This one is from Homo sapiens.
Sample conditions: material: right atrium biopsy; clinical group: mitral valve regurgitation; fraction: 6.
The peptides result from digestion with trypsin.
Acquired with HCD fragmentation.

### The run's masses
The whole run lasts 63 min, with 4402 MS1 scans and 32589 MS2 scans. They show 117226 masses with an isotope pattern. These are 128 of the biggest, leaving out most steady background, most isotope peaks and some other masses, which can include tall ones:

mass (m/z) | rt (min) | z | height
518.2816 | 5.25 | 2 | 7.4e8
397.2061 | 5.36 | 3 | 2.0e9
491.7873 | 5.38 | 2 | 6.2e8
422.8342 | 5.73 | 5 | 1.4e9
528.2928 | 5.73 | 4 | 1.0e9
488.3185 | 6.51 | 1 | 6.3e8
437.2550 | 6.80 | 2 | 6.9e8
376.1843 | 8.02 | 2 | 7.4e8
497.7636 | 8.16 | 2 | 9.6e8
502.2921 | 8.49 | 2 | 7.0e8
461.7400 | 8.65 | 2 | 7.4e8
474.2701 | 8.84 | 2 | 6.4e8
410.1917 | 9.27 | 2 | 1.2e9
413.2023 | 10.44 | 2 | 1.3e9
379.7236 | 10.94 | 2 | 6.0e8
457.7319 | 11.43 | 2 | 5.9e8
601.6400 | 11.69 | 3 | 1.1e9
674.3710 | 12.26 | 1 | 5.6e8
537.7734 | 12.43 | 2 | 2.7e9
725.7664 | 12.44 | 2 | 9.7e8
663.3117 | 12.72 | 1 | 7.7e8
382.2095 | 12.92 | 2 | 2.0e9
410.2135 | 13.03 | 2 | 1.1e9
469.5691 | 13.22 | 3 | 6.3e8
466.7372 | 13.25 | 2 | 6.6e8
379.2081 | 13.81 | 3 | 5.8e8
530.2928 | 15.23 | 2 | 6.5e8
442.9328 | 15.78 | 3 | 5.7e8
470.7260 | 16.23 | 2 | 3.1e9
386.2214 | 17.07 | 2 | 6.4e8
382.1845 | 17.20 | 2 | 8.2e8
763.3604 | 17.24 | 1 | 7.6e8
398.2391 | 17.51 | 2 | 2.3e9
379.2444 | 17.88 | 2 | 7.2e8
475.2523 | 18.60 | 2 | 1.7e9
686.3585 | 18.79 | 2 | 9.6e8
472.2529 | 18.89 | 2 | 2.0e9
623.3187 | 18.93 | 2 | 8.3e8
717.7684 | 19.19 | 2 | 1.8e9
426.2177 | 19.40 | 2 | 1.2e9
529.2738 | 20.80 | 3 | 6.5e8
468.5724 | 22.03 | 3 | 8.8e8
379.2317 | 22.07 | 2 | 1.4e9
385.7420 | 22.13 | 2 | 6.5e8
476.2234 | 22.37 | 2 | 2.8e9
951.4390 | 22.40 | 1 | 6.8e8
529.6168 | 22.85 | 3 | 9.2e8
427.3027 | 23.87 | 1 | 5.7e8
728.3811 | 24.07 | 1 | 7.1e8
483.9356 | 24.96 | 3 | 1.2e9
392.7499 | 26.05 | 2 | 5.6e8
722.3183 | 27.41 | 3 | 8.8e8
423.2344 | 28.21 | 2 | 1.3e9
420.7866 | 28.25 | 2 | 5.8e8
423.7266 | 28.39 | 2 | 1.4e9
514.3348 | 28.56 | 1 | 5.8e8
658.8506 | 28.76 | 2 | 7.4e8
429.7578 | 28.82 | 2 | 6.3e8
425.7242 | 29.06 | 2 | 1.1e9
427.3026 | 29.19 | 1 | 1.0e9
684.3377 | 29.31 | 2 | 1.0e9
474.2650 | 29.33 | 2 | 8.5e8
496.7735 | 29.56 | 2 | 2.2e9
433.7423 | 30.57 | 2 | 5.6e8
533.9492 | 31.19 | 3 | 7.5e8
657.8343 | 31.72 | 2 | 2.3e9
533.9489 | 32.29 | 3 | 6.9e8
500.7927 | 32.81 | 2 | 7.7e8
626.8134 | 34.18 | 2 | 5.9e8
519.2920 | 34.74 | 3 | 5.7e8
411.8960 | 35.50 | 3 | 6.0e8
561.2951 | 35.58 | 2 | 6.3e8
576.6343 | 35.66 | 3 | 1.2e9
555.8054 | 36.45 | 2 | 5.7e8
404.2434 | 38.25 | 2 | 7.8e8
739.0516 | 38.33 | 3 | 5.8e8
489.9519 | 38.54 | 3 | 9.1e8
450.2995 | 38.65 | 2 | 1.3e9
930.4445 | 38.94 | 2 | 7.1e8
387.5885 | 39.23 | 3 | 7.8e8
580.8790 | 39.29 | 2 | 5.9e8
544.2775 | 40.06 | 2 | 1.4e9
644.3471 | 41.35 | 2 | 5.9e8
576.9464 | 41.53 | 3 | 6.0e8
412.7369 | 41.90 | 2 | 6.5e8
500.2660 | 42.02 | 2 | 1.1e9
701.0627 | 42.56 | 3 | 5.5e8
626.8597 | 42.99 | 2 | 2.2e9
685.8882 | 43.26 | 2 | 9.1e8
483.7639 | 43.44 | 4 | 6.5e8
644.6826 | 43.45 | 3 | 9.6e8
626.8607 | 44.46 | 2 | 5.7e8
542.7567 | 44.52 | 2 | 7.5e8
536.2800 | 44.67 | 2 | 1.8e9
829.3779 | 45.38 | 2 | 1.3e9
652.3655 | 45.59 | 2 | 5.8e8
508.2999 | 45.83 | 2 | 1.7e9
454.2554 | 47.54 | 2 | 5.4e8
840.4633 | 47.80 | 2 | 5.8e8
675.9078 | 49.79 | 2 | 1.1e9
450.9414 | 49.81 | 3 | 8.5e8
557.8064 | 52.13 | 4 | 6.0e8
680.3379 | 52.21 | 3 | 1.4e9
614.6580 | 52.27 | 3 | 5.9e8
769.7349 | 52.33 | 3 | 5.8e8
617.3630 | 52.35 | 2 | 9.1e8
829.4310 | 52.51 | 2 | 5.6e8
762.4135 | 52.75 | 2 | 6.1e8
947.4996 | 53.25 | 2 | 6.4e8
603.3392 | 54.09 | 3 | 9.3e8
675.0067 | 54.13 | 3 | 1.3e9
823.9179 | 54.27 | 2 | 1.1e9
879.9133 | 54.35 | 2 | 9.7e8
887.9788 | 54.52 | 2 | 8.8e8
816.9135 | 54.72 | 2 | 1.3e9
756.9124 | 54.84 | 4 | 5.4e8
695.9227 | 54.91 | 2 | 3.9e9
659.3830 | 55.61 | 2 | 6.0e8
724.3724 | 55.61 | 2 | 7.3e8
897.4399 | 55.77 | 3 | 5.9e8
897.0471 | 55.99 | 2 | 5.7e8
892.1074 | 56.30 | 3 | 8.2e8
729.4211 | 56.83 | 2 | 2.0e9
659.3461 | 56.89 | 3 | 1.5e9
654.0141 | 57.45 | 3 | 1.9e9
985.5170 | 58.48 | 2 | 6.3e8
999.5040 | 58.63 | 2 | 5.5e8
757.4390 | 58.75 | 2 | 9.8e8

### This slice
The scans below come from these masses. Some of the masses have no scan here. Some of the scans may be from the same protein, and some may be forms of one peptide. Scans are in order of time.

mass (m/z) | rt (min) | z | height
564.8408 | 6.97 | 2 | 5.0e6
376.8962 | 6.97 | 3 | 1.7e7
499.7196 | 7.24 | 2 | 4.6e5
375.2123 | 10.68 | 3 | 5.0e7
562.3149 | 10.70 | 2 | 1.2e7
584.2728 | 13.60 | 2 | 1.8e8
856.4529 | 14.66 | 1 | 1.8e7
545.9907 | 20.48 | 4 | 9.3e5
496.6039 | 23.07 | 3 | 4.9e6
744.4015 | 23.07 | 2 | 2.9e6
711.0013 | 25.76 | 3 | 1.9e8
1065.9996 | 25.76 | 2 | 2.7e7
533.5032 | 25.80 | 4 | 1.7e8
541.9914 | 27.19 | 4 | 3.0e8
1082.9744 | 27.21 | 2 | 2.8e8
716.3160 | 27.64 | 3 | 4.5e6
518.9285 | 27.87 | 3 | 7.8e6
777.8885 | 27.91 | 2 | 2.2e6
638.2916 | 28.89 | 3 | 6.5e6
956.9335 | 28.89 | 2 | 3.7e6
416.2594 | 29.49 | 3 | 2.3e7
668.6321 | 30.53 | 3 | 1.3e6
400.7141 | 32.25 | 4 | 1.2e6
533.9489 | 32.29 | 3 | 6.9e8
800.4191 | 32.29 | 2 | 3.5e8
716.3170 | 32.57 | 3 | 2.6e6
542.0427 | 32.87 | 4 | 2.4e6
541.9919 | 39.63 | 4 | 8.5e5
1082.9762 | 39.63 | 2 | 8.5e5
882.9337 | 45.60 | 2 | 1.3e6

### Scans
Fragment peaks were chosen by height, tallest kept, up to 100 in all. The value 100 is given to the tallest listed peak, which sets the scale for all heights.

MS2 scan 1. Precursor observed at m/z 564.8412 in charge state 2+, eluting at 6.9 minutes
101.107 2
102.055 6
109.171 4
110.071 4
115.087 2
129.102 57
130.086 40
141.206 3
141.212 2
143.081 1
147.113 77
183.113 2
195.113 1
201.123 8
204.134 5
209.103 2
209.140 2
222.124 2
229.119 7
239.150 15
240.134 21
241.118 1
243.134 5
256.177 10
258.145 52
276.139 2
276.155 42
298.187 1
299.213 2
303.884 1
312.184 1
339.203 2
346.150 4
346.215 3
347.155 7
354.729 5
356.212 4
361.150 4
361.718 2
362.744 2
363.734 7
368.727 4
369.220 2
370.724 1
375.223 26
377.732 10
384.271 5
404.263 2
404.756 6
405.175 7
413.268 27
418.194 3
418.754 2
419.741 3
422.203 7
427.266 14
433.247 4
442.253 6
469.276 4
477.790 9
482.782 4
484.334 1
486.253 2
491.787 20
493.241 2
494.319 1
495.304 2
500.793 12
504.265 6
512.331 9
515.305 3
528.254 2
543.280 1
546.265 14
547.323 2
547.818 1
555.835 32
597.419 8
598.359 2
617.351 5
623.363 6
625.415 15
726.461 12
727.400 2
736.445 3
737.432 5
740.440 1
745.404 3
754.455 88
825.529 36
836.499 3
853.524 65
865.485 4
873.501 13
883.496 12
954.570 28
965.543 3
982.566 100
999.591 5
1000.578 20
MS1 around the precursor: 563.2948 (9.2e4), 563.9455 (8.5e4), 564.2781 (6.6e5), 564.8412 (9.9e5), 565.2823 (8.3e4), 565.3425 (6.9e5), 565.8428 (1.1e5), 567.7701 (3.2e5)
Ions assigned: immonium K (101.107); immonium E (102.055); y_1-H2O (129.102); y_1-NH3 (130.086); y_1 (147.113); internal EV-CO (201.123); internal EV (229.119); b_2-NH3 (239.150); internal LE (243.134); b_2 (256.177); y_2-H2O (258.145); y_2 (276.155); b_6-H2O(2+) (368.727); b_6-NH3(2+) (369.220); y_3 (375.223); b_6(2+) (377.732); b_3 (384.271); b_7-NH3(2+) (418.754); b_7(2+) (427.266); b_8-H2O(2+) (482.782); a_4 (484.334); y_4-H2O (486.253); b_8(2+) (491.787); b_4-H2O (494.319); b_4-NH3 (495.304); y_4 (504.265); b_4 (512.331); y_8(2+) (515.305); prec-H2O(2+) (555.835); a_5 (597.419); y_5 (617.351); b_5 (625.415); a_6 (726.461); y_6-H2O (727.400); b_6-H2O (736.445); b_6-NH3 (737.432); y_6 (745.404); b_6 (754.455); a_7 (825.529); b_7-NH3 (836.499); b_7 (853.524); y_7 (873.501); a_8 (954.570); b_8-NH3 (965.543); b_8 (982.566)
Candidate sequences: {"VRKQLEVEK": "firm"}

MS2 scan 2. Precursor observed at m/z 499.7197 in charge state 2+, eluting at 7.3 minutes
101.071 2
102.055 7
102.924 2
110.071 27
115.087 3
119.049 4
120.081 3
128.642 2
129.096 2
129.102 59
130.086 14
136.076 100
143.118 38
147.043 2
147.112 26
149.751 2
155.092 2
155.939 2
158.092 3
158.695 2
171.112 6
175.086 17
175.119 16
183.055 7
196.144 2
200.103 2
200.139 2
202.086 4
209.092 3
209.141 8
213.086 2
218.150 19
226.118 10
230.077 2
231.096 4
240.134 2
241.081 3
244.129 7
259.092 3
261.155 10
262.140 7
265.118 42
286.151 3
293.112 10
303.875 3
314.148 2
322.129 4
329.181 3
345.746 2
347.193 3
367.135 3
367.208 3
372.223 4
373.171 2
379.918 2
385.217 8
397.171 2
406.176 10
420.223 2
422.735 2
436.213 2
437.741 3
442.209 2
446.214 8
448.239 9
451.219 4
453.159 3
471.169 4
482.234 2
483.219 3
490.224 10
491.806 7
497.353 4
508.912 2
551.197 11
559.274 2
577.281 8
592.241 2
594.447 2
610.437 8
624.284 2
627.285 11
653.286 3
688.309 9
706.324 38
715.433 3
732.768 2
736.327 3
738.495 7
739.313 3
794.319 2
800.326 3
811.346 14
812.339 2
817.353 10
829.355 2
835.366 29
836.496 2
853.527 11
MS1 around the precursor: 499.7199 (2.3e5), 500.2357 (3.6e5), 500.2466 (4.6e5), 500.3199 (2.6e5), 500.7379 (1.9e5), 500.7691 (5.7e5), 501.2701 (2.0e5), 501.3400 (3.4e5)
Ions assigned: immonium E (102.055); y_1-H2O (129.102); y_1-NH3 (130.086); immonium Y (136.076); y_1 (147.112); y_2-H2O (200.139); internal ET-H2O (213.086); y_2 (218.150); internal ET (231.096); internal EE-H2O (241.081); internal EE (259.092); a_2 (265.118); b_2 (293.112); y_3-H2O (329.181); y_3 (347.193); y_4 (448.239); b_4 (551.197); y_5-H2O (559.274); y_5 (577.281); y_6-H2O (688.309); y_6 (706.324); y_7-H2O (817.353); y_7 (835.366)
Candidate sequences: {"YEEETEAK": "firm"}

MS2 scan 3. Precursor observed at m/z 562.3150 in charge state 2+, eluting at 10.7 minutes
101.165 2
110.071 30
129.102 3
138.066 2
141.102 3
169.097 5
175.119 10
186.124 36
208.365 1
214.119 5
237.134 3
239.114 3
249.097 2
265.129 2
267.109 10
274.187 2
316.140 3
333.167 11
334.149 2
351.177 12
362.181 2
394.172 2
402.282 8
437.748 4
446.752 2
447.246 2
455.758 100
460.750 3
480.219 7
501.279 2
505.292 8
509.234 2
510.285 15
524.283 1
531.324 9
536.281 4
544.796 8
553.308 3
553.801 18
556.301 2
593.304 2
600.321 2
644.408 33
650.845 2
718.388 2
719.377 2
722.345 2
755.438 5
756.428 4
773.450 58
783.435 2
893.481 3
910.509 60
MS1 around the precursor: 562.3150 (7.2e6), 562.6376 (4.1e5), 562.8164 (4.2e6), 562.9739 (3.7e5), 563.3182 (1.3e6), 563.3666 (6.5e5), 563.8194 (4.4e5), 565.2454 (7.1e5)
Ions assigned: immonium H (110.071); y_1 (175.119); a_2 (186.124); b_2 (214.119); internal VH (237.134); internal HE-CO (239.114); internal HE-H2O (249.097); internal HE (267.109); y_2 (274.187); b_3-H2O (333.167); b_3-NH3 (334.149); b_3 (351.177); y_3 (402.282); y_7-H2O(2+) (446.752); y_7-NH3(2+) (447.246); y_7(2+) (455.758); b_4 (480.219); y_8(2+) (505.292); internal HELE (509.234); y_4 (531.324); prec-H2O(2+) (553.308); prec-NH3(2+) (553.801); b_5 (593.304); y_5 (644.408); b_6 (722.345); y_6-H2O (755.438); y_6-NH3 (756.428); y_6 (773.450); y_7-NH3 (893.481); y_7 (910.509)
Candidate sequences: {"NVHELEKVR": "firm"}

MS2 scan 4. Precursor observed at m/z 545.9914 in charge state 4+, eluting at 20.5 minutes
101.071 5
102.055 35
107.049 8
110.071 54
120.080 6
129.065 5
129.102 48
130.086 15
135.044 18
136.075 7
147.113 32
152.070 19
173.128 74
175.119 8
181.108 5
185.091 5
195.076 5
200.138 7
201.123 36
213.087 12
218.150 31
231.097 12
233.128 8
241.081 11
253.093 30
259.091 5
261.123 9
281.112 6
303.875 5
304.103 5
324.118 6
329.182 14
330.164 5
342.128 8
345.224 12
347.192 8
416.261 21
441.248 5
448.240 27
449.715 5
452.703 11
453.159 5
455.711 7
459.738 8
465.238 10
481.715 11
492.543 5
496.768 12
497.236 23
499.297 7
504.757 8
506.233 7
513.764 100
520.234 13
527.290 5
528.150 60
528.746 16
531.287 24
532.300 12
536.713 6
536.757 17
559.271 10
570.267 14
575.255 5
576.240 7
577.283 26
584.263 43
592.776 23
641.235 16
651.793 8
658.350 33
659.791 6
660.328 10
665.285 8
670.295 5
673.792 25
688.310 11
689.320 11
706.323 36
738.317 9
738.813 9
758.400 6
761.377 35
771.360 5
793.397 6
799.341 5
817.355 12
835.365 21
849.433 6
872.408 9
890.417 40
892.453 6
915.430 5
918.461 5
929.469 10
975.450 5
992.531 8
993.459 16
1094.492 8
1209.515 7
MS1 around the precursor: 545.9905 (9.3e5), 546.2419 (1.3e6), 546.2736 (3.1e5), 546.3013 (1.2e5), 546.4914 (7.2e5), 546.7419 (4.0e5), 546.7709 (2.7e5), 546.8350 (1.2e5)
Ions assigned: nothing assigned
Candidate sequences: unassigned

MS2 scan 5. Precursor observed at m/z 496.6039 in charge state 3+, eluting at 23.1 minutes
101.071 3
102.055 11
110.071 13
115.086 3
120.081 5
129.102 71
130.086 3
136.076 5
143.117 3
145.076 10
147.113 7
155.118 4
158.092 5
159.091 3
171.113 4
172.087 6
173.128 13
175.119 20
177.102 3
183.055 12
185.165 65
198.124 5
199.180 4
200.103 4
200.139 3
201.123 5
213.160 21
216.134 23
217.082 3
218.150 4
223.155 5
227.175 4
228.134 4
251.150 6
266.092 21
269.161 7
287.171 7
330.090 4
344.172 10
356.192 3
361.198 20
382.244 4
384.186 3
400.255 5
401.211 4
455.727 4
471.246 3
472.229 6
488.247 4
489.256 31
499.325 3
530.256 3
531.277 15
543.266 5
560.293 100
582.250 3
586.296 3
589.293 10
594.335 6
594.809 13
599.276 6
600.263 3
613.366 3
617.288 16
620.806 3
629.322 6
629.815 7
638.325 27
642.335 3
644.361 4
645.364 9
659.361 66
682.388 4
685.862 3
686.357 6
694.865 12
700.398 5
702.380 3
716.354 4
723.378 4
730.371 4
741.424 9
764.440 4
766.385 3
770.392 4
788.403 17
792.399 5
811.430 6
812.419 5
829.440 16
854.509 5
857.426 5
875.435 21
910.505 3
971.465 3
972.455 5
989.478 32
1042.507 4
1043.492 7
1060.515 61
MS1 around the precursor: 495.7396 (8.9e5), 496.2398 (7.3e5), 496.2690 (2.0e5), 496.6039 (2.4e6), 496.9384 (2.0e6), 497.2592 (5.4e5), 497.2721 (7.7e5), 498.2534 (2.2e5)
Ions assigned: immonium Q (101.071); immonium E (102.055); internal VA-CO (143.117); y_1-NH3 (158.092); immonium W (159.091); internal VA (171.113); internal LS-CO (173.128); y_1 (175.119); a_2 (185.165); internal SK-H2O (198.124); internal AQ (200.103); internal KA (200.139); internal LS (201.123); b_2 (213.160); internal SK (216.134); internal SE (217.082); internal SKA-H2O (269.161); internal SKA (287.171); y_2-NH3 (344.172); y_2 (361.198); internal LSKA (400.255); internal SKAN (401.211); y_3-H2O (471.246); y_3-NH3 (472.229); y_3 (489.256); b_5 (499.325); y_4-NH3 (543.266); y_4 (560.293); y_10-NH3(2+) (586.296); y_10(2+) (594.809); b_6 (613.366); y_11-H2O(2+) (629.322); y_11-NH3(2+) (629.815); y_11(2+) (638.325); y_5-NH3 (642.335); y_5 (659.361); b_7-H2O (682.388); y_12-H2O(2+) (685.862); y_12-NH3(2+) (686.357); y_12(2+) (694.865); b_7 (700.398); y_6-H2O (770.392); y_6 (788.403); b_8-H2O (811.430); b_8-NH3 (812.419); b_8 (829.440); y_7-H2O (857.426); y_7 (875.435); b_9-H2O (910.505); y_8-H2O (971.465); y_8-NH3 (972.455); y_8 (989.478); y_9-H2O (1042.507); y_9-NH3 (1043.492); y_9 (1060.515)
Candidate sequences: {"VLSKANSEVAQWR": "firm"}

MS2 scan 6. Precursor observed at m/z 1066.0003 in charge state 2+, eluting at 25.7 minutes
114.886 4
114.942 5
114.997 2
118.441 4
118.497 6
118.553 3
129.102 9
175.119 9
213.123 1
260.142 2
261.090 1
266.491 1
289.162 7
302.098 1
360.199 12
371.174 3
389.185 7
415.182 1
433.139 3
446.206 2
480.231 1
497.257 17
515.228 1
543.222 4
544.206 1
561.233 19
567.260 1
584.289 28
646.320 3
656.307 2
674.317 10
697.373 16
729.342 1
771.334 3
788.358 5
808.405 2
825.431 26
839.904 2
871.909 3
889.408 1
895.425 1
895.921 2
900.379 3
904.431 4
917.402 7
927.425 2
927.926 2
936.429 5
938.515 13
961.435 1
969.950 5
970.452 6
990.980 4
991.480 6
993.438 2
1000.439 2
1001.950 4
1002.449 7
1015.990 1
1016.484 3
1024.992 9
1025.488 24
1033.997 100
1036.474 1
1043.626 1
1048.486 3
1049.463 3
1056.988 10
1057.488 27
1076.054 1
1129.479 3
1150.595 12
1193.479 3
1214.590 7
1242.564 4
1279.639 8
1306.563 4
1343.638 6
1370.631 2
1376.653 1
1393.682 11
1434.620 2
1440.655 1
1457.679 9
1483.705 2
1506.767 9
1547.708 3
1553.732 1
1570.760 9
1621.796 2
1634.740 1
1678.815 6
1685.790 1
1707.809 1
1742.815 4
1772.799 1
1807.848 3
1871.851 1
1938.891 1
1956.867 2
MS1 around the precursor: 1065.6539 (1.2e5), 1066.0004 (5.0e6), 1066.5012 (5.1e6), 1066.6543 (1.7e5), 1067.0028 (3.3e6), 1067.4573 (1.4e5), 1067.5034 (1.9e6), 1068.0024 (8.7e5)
Ions assigned: y_1 (175.119); b_2 (260.142); internal ME (261.090); y_2 (289.162); internal EGD (302.098); y_3 (360.199); b_3-H2O (371.174); b_3 (389.185); internal EGDL (415.182); internal MEGD (433.139); b_4 (446.206); y_4-NH3 (480.231); y_4 (497.257); b_5-H2O (543.222); b_5-NH3 (544.206); b_5 (561.233); y_5-NH3 (567.260); y_5 (584.289); a_6 (646.320); b_6-H2O (656.307); b_6 (674.317); y_6 (697.373); y_12(2+) (729.342); b_7-NH3 (771.334); b_7 (788.358); y_7-NH3 (808.405); y_7 (825.431); y_15-CH4SO(2+) (839.904); y_15(2+) (871.909); a_8 (889.408); b_8-NH3 (900.379); y_16-CH4SO(2+) (904.431); b_8 (917.402); y_16-H2O(2+) (927.425); y_16-H2O(2+)+i (927.926); y_16(2+) (936.429); y_8 (938.515); y_17-CH4SO(2+) (969.950); y_17-CH4SO(2+)+i (970.452); y_17-NH3(2+) (993.438); b_9-CH4SO (1000.439); y_17(2+) (1001.950); y_17(2+)+i (1002.449); prec-CH4SO(2+) (1033.997); prec-H2O(2+) (1056.988); prec-NH3(2+) (1057.488); b_10-CH4SO (1129.479); y_10-CH4SO (1150.595); b_10 (1193.479); y_10 (1214.590); b_11-CH4SO (1242.564); y_11-CH4SO (1279.639); b_11 (1306.563); y_11 (1343.638); b_12-CH4SO (1370.631); y_12-CH4SO (1393.682); b_12 (1434.620); y_12-NH3 (1440.655); y_12 (1457.679); b_13-CH4SO (1483.705); y_13-CH4SO (1506.767); b_13 (1547.708); y_13-NH3 (1553.732); y_13 (1570.760); y_14-CH4SO (1621.796); b_14 (1634.740); y_15-CH4SO (1678.815); y_14 (1685.790); b_15-CH4SO (1707.809); y_15 (1742.815); y_16-CH4SO (1807.848); y_16 (1871.851); y_17-CH4SO (1938.891); b_17 (1956.867)
Candidate sequences: {"KMEGDLNEM(+15.99)EIQLSHANR": "firm"}

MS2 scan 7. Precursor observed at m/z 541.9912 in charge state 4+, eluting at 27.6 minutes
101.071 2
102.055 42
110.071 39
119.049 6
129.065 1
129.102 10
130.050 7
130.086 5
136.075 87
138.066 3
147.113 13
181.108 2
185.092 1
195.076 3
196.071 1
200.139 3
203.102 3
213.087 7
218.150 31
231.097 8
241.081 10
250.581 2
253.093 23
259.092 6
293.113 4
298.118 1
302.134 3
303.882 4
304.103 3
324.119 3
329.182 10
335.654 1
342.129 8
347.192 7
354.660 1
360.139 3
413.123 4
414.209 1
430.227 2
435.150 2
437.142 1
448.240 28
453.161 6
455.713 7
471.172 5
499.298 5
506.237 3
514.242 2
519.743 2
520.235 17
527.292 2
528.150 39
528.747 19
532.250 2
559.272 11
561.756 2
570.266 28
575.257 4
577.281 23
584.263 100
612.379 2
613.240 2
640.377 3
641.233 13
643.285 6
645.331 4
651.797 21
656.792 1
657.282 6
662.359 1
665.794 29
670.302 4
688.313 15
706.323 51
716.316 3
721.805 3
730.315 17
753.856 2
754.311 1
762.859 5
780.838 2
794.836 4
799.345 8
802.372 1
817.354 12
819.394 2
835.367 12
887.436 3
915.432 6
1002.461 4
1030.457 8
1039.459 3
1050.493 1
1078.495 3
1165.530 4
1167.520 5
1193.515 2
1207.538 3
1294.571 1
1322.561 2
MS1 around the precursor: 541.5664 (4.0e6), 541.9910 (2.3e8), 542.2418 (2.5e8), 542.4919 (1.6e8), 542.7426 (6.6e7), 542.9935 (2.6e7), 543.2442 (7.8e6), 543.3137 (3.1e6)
Compared with scan 2, this peptide measures about 1166.51 Da heavier. Shared peaks include that scan's y_1, y_2, y_3, y_4, y_5, y_6 and y_7.
Ions assigned: immonium Q (101.071); immonium E (102.055); immonium H (110.071); y_1-H2O (129.102); y_1-NH3 (130.086); immonium Y (136.075); y_1 (147.113); y_2-H2O (200.139); internal ET-CO (203.102); internal ET-H2O (213.087); y_2 (218.150); internal ET (231.097); internal EE-H2O (241.081); b_2 (253.093); internal EE (259.092); internal YE (293.113); internal TEA (302.134); y_3-H2O (329.182); internal EET-H2O (342.129); y_3 (347.192); internal EET (360.139); b_3 (413.123); internal REQ (414.209); y_4-H2O (430.227); y_4 (448.240); b_7(2+) (455.713); b_8(2+) (520.235); internal LREQ (527.292); b_4 (528.150); y_5-H2O (559.272); b_9-H2O(2+) (575.257); y_5 (577.281); b_9(2+) (584.263); a_5 (613.240); b_5 (641.233); b_10-H2O(2+) (656.792); b_10-NH3(2+) (657.282); b_10(2+) (665.794); y_6-H2O (688.313); y_6 (706.323); b_11-NH3(2+) (721.805); b_11(2+) (730.315); y_12-H2O(2+) (753.856); b_6 (754.311); y_12(2+) (762.859); b_12(2+) (794.836); y_7-H2O (817.354); y_7 (835.367); b_8 (1039.459); b_9 (1167.520)
Candidate sequences: {"HDC(+57.02)DLLREQYEEETEAK": "firm"}

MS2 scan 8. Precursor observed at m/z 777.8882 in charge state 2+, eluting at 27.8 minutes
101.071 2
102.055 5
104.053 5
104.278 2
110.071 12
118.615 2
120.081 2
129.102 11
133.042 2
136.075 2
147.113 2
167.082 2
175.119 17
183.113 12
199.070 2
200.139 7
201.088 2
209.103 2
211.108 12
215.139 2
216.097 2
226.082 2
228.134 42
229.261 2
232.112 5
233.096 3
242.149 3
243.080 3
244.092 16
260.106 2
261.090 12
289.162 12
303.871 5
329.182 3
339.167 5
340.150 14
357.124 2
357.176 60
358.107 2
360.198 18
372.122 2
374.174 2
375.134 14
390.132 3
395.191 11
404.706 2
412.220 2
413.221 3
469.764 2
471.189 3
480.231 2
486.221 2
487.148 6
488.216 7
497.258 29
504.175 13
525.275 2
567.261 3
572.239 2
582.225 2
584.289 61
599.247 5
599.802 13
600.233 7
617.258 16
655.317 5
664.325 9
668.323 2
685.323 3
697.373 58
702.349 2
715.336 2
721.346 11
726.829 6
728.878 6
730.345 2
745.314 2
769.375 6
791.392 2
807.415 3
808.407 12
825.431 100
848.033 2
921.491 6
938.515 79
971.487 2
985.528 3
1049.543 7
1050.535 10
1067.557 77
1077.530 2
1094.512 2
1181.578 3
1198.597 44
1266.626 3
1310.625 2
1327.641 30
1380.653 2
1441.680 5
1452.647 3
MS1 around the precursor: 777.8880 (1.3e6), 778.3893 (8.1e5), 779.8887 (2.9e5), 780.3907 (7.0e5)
Relative to scan 6, the neutral mass is about 576.22 Da lighter. Shared peaks include scan 6's y_1, y_2, y_3, y_4, y_5, y_6, y_7 and y_8. Shifted by that mass: that scan's b_10 to 617.258 (b_5 here), b_11 to 730.345 (b_6 here), b_13 to 971.487 (b_8 here), b_17 to 1380.653 (b_12 here).
Ions assigned: immonium Q (101.071); immonium E (102.055); immonium M (104.053); immonium H (110.071); y_1 (175.119); a_2 (200.139); internal HA (209.103); b_2-NH3 (211.108); internal NE-CO (216.097); internal NE-H2O (226.082); b_2 (228.134); internal EM-CO (233.096); internal IQ (242.149); internal EM-H2O (243.080); internal NE (244.092); internal EM (261.090); y_2 (289.162); a_3 (329.182); b_3-H2O (339.167); b_3-NH3 (340.150); internal NEM-H2O (357.124); b_3 (357.176); y_3 (360.198); internal EME-H2O (372.122); internal MEI (374.174); internal NEM (375.134); internal EME (390.132); y_7-NH3(2+) (404.706); y_7(2+) (413.221); y_8(2+) (469.764); b_4-NH3 (471.189); y_4-NH3 (480.231); b_4 (488.216); y_4 (497.258); internal NEME (504.175); y_9-H2O(2+) (525.275); y_5-NH3 (567.261); y_5 (584.289); b_5-H2O (599.247); y_10(2+) (599.802); b_5-NH3 (600.233); b_5 (617.258); y_11-H2O(2+) (655.317); y_11(2+) (664.325); y_6 (697.373); a_6 (702.349); y_12(2+) (721.346); b_6 (730.345); prec-NH3(2+) (769.375); y_7-H2O (807.415); y_7-NH3 (808.407); y_7 (825.431); y_8-NH3 (921.491); y_8 (938.515); b_8 (971.487); y_9-H2O (1049.543); y_9-NH3 (1050.535); y_9 (1067.557); y_10-NH3 (1181.578); y_10 (1198.597); y_11-NH3 (1310.625); y_11 (1327.641); b_12 (1380.653); y_12 (1441.680)
Candidate sequences: {"LNEMEIQLSHANR": "firm"}

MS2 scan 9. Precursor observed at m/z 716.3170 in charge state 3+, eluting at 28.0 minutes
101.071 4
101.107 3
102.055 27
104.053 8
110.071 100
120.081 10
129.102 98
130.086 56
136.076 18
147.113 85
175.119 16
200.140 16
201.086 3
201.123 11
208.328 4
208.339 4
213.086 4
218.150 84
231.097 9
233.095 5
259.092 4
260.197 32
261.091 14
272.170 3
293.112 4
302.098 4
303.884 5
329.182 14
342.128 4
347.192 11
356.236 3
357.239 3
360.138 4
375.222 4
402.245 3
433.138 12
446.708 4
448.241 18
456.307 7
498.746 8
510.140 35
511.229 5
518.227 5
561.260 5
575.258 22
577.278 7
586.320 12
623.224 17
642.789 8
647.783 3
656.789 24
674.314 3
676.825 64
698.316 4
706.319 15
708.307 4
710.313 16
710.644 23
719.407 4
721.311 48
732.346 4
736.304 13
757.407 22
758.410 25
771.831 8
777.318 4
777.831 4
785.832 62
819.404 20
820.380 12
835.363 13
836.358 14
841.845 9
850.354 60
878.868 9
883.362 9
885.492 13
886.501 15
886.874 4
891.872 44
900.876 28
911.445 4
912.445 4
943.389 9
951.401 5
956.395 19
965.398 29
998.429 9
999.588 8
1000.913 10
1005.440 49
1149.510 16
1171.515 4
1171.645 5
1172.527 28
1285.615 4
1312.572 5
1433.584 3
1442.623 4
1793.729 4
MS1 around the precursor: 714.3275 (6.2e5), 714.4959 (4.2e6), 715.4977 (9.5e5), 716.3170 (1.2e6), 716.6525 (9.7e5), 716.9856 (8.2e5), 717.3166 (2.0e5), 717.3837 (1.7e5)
Ions assigned: immonium Q (101.071); immonium K (101.107); immonium E (102.055); immonium H (110.071); y_1-H2O (129.102); y_1-NH3 (130.086); immonium Y (136.076); y_1 (147.113); y_2-H2O (200.140); internal EA (201.086); y_2-NH3 (201.123); internal ET-H2O (213.086); y_2 (218.150); internal ET (231.097); internal EE (259.092); internal YE (293.112); y_3-H2O (329.182); internal EET-H2O (342.128); y_3 (347.192); internal EET (360.138); b_7(2+) (446.708); y_4 (448.241); b_4 (510.140); b_8(2+) (511.229); b_9(2+) (575.258); y_5 (577.278); b_5 (623.224); b_10-H2O(2+) (647.783); b_10(2+) (656.789); y_6 (706.319); a_6 (708.307); prec-H2O(3+) (710.313); prec-NH3(3+) (710.644); b_11(2+) (721.311); b_6 (736.304); b_12-NH3(2+) (777.318); b_12(2+) (785.832); y_13(2+) (819.404); y_7 (835.363); b_13-NH3(2+) (841.845); b_13(2+) (850.354); b_14-H2O(2+) (891.872); b_14(2+) (900.876); b_15-H2O(2+) (956.395); b_15(2+) (965.398); y_8 (998.429); b_16(2+) (1000.913); y_16(2+) (1005.440); b_9 (1149.510); b_10 (1312.572)
Candidate sequences: {"HDC(+57.02)D(-18.01)LLREQYEEETEAK": "tentative", "HD(-18.01)C(+57.02)DLLREQYEEETEAK": "tentative"}

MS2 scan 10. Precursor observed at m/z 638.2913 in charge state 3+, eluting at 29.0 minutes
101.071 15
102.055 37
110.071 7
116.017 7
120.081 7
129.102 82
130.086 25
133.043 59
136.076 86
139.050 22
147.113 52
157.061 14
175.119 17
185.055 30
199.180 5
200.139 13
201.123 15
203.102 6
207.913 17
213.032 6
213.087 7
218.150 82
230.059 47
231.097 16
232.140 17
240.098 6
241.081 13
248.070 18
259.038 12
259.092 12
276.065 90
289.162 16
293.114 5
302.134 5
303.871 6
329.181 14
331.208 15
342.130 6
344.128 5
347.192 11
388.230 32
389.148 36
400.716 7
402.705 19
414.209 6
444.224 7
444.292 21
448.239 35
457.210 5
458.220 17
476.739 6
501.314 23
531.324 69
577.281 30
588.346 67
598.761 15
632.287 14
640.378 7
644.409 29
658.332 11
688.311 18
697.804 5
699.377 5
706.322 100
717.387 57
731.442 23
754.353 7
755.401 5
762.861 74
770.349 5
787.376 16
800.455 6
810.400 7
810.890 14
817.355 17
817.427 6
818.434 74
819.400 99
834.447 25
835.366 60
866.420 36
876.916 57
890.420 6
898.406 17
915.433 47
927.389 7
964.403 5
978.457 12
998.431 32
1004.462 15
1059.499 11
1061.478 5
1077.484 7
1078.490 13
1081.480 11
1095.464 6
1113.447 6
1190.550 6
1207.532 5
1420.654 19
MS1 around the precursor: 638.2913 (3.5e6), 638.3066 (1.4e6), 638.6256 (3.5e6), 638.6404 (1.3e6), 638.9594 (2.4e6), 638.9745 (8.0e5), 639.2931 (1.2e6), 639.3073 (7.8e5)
Against scan 7, the neutral mass is about 252.08 Da lighter. Recurring here: that scan's y_1, y_2, y_3, y_4, y_5, y_6, y_7 and y_12(2+). Moved by the same mass, divided by the ion's charge: scan 7's b_4 to 276.065 (b_2 here), b_5 to 389.148 (b_3 here), b_8 to 787.376 (b_6 here), b_9 to 915.433 (b_7 here), b_9(2+) to 458.220 (b_7(2+) here).
Ions assigned: immonium Q (101.071); immonium E (102.055); y_1-H2O (129.102); y_1-NH3 (130.086); a_1 (133.043); immonium Y (136.076); y_1 (147.113); y_2-H2O (200.139); y_2-NH3 (201.123); internal ET-CO (203.102); internal ET-H2O (213.087); y_2 (218.150); internal ET (231.097); internal EE-H2O (241.081); a_2 (248.070); internal EE (259.092); b_2 (276.065); internal YE (293.114); internal TEA (302.134); y_3-H2O (329.181); y_3 (347.192); b_3 (389.148); internal REQ (414.209); y_4 (448.239); b_7(2+) (458.220); y_5 (577.281); prec-H2O(3+) (632.287); b_5 (658.332); y_6-H2O (688.311); y_11-NH3(2+) (697.804); y_6 (706.322); y_12-NH3(2+) (754.353); y_12(2+) (762.861); b_6-NH3 (770.349); b_6 (787.376); y_13-H2O(2+) (810.400); y_13-NH3(2+) (810.890); y_7-H2O (817.355); y_13(2+) (819.400); y_7 (835.366); y_14(2+) (876.916); b_7-NH3 (898.406); b_7 (915.433); y_8 (998.431); b_8-NH3 (1061.478); b_8 (1078.490); b_9 (1207.532)
Candidate sequences: {"C(+57.02)DLLREQYEEETEAK": "firm"}

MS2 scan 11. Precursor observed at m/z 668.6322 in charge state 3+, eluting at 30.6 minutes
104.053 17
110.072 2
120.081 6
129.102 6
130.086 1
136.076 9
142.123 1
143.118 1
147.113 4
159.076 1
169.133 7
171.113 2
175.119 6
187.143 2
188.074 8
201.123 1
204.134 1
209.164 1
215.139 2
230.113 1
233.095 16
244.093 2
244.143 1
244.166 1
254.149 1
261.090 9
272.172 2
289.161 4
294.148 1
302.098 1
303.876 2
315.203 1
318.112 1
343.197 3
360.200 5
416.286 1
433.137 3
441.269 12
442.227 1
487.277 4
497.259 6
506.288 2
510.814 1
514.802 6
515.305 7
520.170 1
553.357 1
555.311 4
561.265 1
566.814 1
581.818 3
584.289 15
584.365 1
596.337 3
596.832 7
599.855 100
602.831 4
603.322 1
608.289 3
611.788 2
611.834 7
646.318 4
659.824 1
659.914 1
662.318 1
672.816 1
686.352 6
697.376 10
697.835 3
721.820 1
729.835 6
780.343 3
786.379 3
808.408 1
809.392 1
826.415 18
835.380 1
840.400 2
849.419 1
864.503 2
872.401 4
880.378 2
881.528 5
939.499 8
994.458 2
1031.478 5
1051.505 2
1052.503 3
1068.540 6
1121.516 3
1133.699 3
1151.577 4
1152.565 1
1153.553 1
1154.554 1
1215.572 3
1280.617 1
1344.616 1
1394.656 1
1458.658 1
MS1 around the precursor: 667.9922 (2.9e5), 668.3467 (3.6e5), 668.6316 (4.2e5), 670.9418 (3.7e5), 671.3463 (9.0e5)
Compared with scan 6, the neutral mass is about 127.11 Da lighter. The peaks in common include that scan's y_1, y_2, y_3, y_4, y_5 and y_6.
Ions assigned: immonium M (104.053); immonium H (110.072); y_1 (175.119); a_2 (233.095); b_2 (261.090); y_2 (289.161); internal EGD (302.098); b_3 (318.112); y_3 (360.200); b_4 (433.137); y_4 (497.259); internal NEM(+15.99)E (520.170); y_5 (584.289); y_10(2+) (608.289); y_11(2+) (672.816); y_6 (697.376); y_12-CH4SO(2+) (697.835); y_12(2+) (729.835); y_13(2+) (786.379); y_7-H2O (808.408); y_7-NH3 (809.392); y_7 (826.415); y_14-NH3(2+) (835.380); y_15-CH4SO(2+) (840.400); y_15(2+) (872.401); y_8 (939.499); y_9-NH3 (1051.505); y_9 (1068.540); y_10-CH4SO (1151.577); y_10 (1215.572); y_11-CH4SO (1280.617); y_11 (1344.616); y_12-CH4SO (1394.656); y_12 (1458.658)
Candidate sequences: {"MEGDLNEM(+15.99)EIQ(+0.98)LSHANR": "firm"}

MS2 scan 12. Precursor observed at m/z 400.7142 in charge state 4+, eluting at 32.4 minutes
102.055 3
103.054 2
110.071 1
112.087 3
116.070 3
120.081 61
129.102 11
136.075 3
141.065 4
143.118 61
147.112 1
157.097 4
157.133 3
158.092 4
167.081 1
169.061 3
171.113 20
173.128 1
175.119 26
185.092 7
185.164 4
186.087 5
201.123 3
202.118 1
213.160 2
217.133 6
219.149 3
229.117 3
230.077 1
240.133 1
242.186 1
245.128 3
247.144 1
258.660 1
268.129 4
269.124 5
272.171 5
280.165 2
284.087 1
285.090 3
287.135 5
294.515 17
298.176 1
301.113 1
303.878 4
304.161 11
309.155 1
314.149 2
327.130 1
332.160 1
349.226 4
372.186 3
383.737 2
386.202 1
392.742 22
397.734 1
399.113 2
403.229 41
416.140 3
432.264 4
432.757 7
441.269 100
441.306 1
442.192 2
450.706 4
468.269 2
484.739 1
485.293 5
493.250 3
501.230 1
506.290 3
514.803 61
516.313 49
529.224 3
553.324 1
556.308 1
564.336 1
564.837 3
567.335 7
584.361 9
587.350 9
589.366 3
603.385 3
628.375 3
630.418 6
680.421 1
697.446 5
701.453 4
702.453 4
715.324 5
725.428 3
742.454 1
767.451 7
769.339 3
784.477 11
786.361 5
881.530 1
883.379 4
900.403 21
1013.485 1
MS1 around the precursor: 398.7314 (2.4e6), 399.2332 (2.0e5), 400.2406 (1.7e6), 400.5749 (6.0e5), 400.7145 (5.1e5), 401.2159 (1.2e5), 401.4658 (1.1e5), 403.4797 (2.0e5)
Ions assigned: immonium E (102.055); immonium R-NH3 (112.087); a_2 (158.092); b_2-NH3 (169.061); y_1 (175.119); b_2 (186.087); y_3(2+) (202.118); y_4(2+) (258.660); b_3-NH3 (284.087); y_2-NH3 (287.135); b_3 (301.113); y_2 (304.161); internal KEN (372.186); y_3-NH3 (386.202); b_4-NH3 (399.113); y_3 (403.229); b_4 (416.140); b_8-NH3(2+) (442.192); b_8(2+) (450.706); a_5 (501.230); y_4 (516.313); b_5 (529.224); y_5 (587.350); b_7-NH3 (769.339); b_7 (786.361); b_8-NH3 (883.379); b_8 (900.403); b_9 (1013.485)
Candidate sequences: {"ANDDLKENIAIVER": "firm"}

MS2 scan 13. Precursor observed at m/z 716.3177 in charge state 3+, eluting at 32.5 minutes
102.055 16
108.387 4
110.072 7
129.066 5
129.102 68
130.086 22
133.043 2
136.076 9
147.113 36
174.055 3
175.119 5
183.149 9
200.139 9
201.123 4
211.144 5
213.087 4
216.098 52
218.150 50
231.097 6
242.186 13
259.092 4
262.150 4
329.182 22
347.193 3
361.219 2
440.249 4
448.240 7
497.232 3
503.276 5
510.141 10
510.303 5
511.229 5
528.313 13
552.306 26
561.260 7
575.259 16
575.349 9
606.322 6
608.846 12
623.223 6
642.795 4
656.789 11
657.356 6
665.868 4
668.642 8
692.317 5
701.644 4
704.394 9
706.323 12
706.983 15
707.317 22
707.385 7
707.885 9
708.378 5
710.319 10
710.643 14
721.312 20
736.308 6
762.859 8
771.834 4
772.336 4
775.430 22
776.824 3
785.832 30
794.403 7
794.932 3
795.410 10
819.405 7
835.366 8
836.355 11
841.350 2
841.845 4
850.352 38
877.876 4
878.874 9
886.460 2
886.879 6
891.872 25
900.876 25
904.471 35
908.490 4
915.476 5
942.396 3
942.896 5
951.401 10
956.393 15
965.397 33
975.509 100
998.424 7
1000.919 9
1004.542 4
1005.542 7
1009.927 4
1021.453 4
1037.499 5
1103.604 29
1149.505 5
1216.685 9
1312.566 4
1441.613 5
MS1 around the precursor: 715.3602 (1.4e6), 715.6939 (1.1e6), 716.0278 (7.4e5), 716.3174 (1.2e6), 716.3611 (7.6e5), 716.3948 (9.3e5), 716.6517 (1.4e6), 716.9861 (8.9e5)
Ions assigned: immonium E (102.055); immonium H (110.072); y_1-H2O (129.102); y_1-NH3 (130.086); immonium C(cam) (133.043); immonium Y (136.076); y_1 (147.113); y_2-H2O (200.139); y_2-NH3 (201.123); internal ET-H2O (213.087); y_2 (218.150); internal ET (231.097); internal EE (259.092); y_3-H2O (329.182); y_3 (347.193); y_4 (448.240); b_4 (510.141); b_8(2+) (511.229); b_9(2+) (575.259); b_5 (623.223); b_10(2+) (656.789); y_6 (706.323); prec-H2O(3+) (710.319); prec-NH3(3+) (710.643); b_11(2+) (721.312); b_6 (736.308); y_12(2+) (762.859); b_12-H2O(2+) (776.824); b_12(2+) (785.832); y_13(2+) (819.405); y_7 (835.366); b_13-H2O(2+) (841.350); b_13-NH3(2+) (841.845); b_13(2+) (850.352); b_14-H2O(2+) (891.872); b_14(2+) (900.876); b_15-H2O(2+) (956.393); b_15(2+) (965.397); y_8 (998.424); b_16(2+) (1000.919); b_8 (1021.453); b_9 (1149.505); b_10 (1312.566); b_11 (1441.613)
Candidate sequences: {"HDC(+57.02)D(-18.01)LLREQYEEETEAK": "tentative", "HD(-18.01)C(+57.02)DLLREQYEEETEAK": "tentative"}

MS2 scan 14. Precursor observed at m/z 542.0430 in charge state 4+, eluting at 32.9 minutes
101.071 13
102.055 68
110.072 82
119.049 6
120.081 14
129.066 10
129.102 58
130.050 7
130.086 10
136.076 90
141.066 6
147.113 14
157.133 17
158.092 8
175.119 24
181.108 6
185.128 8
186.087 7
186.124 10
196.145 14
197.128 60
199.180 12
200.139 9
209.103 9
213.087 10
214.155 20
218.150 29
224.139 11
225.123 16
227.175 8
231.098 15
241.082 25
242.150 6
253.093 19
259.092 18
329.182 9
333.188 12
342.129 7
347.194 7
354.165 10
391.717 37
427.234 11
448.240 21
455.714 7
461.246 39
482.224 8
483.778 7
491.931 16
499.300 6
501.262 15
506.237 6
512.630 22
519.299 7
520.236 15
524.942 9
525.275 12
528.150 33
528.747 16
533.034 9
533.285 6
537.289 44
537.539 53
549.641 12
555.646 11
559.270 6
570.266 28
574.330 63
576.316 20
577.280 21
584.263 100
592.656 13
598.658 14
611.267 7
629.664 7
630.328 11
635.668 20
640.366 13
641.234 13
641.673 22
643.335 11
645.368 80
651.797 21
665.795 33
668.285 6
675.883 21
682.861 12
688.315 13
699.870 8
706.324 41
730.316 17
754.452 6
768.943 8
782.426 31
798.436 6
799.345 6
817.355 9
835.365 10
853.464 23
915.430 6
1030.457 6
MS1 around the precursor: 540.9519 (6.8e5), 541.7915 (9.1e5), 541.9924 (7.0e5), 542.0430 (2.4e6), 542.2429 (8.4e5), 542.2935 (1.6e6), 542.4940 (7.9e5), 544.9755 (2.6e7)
Ions assigned: a_1 (101.071); immonium E (102.055); immonium H (110.072); y_1-NH3 (158.092); y_1 (175.119); a_2 (214.155); b_2-H2O (224.139); b_2-NH3 (225.123); b_2 (242.150); internal LQS (329.182); y_3 (333.188); b_3-NH3 (354.165); y_7(2+) (391.717); y_8(2+) (427.234); y_4 (461.246); b_4-H2O (482.224); y_9(2+) (483.778); y_15(3+) (512.630); y_10(2+) (519.299); prec-H2O(4+) (537.289); prec-NH3(4+) (537.539); y_16(3+) (555.646); y_5 (574.330); y_11(2+) (576.316); y_17(3+) (598.658); b_5-H2O (611.267); y_12(2+) (640.366); y_18(3+) (641.673); y_6 (645.368); b_6-H2O (668.285); y_13(2+) (675.883); b_13-H2O(2+) (682.861); y_7 (782.426); y_8 (853.464)
Candidate sequences: {"QLEEEGKAKNALAHALQSAR at M+1": "firm"}

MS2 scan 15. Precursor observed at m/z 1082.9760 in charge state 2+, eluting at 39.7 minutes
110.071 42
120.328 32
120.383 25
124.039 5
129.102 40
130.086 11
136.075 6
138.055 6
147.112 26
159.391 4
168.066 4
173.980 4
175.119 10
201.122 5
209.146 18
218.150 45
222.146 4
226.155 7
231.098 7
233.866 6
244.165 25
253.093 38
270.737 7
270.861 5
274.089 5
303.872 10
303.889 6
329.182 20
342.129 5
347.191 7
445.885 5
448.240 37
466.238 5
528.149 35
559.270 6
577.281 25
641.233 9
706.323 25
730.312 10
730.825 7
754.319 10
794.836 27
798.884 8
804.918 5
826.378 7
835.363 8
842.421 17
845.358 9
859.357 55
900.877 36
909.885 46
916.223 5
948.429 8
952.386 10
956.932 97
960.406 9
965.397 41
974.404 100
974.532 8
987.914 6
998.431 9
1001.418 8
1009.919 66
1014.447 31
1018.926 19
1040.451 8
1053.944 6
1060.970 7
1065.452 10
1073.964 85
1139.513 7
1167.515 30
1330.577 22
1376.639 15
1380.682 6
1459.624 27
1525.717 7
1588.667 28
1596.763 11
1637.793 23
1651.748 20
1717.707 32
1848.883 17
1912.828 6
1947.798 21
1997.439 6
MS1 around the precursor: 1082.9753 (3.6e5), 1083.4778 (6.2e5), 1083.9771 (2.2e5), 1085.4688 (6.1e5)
The same neutral mass as scan 7, in a different charge state, but 12 min later. Recurring here: that scan's b_12(2+), y_1, y_2, y_3, y_4, y_5, y_6 and y_7.
Ions assigned: immonium H (110.071); y_1-H2O (129.102); y_1-NH3 (130.086); immonium Y (136.075); y_1 (147.112); y_2-NH3 (201.122); y_2 (218.150); internal ET (231.098); b_2 (253.093); y_3-H2O (329.182); y_3 (347.191); y_4 (448.240); b_4 (528.149); y_5-H2O (559.270); y_5 (577.281); b_5 (641.233); y_6 (706.323); b_11(2+) (730.312); b_6 (754.319); b_12(2+) (794.836); y_7 (835.363); b_13(2+) (859.357); b_14-H2O(2+) (900.877); b_14(2+) (909.885); y_15(2+) (956.932); b_15-H2O(2+) (965.397); b_15(2+) (974.404); y_8 (998.431); b_16-NH3(2+) (1001.418); b_16(2+) (1009.919); y_16(2+) (1014.447); prec-H2O(2+) (1073.964); b_9 (1167.515); b_10 (1330.577); b_11 (1459.624); b_12 (1588.667); y_13 (1637.793); b_13 (1717.707); b_15 (1947.798)
Candidate sequences: {"HDC(+57.02)DLLREQYEEETEAK": "firm"}

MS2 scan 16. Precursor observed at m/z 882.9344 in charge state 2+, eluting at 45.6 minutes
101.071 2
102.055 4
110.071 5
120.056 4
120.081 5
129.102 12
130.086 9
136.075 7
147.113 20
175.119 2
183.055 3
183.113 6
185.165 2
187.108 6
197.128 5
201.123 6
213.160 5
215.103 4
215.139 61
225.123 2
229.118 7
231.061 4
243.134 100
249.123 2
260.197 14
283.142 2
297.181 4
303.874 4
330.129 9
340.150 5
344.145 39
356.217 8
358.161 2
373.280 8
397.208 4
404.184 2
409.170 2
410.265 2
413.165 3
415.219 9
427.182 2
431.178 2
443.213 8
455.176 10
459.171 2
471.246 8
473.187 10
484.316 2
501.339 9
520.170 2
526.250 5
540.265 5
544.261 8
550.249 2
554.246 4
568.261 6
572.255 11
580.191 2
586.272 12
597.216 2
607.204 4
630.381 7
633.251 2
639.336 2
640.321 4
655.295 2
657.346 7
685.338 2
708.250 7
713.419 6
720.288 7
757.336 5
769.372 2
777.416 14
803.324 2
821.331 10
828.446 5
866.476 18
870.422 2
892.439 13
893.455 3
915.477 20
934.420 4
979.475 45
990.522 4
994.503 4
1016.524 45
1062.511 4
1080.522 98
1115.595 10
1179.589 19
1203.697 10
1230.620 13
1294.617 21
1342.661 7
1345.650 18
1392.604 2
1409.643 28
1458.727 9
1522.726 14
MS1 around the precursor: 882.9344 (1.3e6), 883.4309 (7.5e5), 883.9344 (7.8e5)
Ions assigned: immonium Q (101.071); immonium E (102.055); y_1-H2O (129.102); y_1-NH3 (130.086); y_1 (147.113); internal VT-H2O (183.113); internal DV-CO (187.108); internal VT (201.123); internal DV (215.103); a_2 (215.139); b_2-H2O (225.123); internal LD (229.118); internal DD (231.061); b_2 (243.134); y_2 (260.197); internal DDV (330.129); internal ELD-H2O (340.150); internal LDD (344.145); b_3 (356.217); internal ELD (358.161); y_3 (373.280); internal DDVT (431.178); internal LDDV (443.213); b_4 (471.246); internal ELDD (473.187); y_4-NH3 (484.316); y_4 (501.339); internal N(+0.98)M(+15.99)EQ (520.170); b_5-H2O (568.261); b_5 (586.272); y_5 (630.381); a_6 (657.346); b_6 (685.338); y_6-CH4SO (713.419); y_6 (777.416); y_7-CH4SO (828.446); y_7 (892.439); y_8-CH4SO (915.477); y_8 (979.475); y_9-CH4SO (1016.524); y_9-H2O (1062.511); y_9 (1080.522); y_10-CH4SO (1115.595); y_10 (1179.589); y_11-CH4SO (1230.620); y_11 (1294.617); y_12-CH4SO (1345.650); y_12 (1409.643); y_13-CH4SO (1458.727); y_13 (1522.726)
Candidate sequences: {"LELDDVTSN(+0.98)M(+15.99)EQIIK": "firm"}

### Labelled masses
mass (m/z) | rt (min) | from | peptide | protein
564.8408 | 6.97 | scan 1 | VRKQLEVEK | MYH6
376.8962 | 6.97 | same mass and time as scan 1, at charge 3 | VRKQLEVEK | MYH6
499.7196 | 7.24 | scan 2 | YEEETEAK | MYH6 (or a close relative)
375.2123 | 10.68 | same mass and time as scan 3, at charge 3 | NVHELEKVR | MYH6
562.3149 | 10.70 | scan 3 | NVHELEKVR | MYH6
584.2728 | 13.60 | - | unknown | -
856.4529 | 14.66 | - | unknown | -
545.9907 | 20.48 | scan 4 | unknown | -
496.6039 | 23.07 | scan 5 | VLSKANSEVAQWR | MYH6 (or a close relative)
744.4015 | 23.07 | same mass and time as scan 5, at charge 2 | VLSKANSEVAQWR | MYH6 (or a close relative)
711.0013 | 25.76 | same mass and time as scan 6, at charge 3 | KMEGDLNEM(+15.99)EIQLSHANR | MYH6 (or a close relative)
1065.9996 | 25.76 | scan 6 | KMEGDLNEM(+15.99)EIQLSHANR | MYH6 (or a close relative)
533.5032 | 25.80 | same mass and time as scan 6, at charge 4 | KMEGDLNEM(+15.99)EIQLSHANR | MYH6 (or a close relative)
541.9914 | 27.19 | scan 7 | HDC(+57.02)DLLREQYEEETEAK | MYH6 (or a close relative)
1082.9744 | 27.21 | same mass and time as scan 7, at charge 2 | HDC(+57.02)DLLREQYEEETEAK | MYH6 (or a close relative)
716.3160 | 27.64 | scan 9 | HDC(+57.02)D(-18.01)LLREQYEEETEAK (site uncertain) | MYH6 (or a close relative)
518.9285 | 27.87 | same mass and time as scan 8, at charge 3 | LNEMEIQLSHANR | MYH6 (or a close relative)
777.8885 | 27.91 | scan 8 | LNEMEIQLSHANR | MYH6 (or a close relative)
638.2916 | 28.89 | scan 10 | C(+57.02)DLLREQYEEETEAK | MYH6 (or a close relative)
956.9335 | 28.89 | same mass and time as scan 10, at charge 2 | C(+57.02)DLLREQYEEETEAK | MYH6 (or a close relative)
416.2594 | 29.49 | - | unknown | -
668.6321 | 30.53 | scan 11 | MEGDLNEM(+15.99)EIQ(+0.98)LSHANR | MYH6 (or a close relative)
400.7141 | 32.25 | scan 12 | ANDDLKENIAIVER | MYH6 (or a close relative)
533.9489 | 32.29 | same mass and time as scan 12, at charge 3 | ANDDLKENIAIVER | MYH6 (or a close relative)
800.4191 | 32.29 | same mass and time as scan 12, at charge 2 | ANDDLKENIAIVER | MYH6 (or a close relative)
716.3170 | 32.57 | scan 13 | HDC(+57.02)D(-18.01)LLREQYEEETEAK (site uncertain) | MYH6 (or a close relative)
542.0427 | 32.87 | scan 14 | QLEEEGKAKNALAHALQSAR at M+1 | MYH6
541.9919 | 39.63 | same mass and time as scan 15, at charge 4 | HDC(+57.02)DLLREQYEEETEAK | MYH6 (or a close relative)
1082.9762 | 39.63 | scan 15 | HDC(+57.02)DLLREQYEEETEAK | MYH6 (or a close relative)
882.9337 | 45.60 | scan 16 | LELDDVTSN(+0.98)M(+15.99)EQIIK | MYH6 (or a close relative)

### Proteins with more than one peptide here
- Scans 1, 2, 3, 5, 6, 7, 8, 9, 10, 11, 12, 13, 14, 15 and 16: 12 peptides of Myosin-6 (MYH6, P13533). These scans cover residues 1228-1242, 1320-1356, 1362-1374, 1524-1539, 1619-1636 and 1665-1678 of its 1939 residues. 9 of the peptides could also come from a close relative.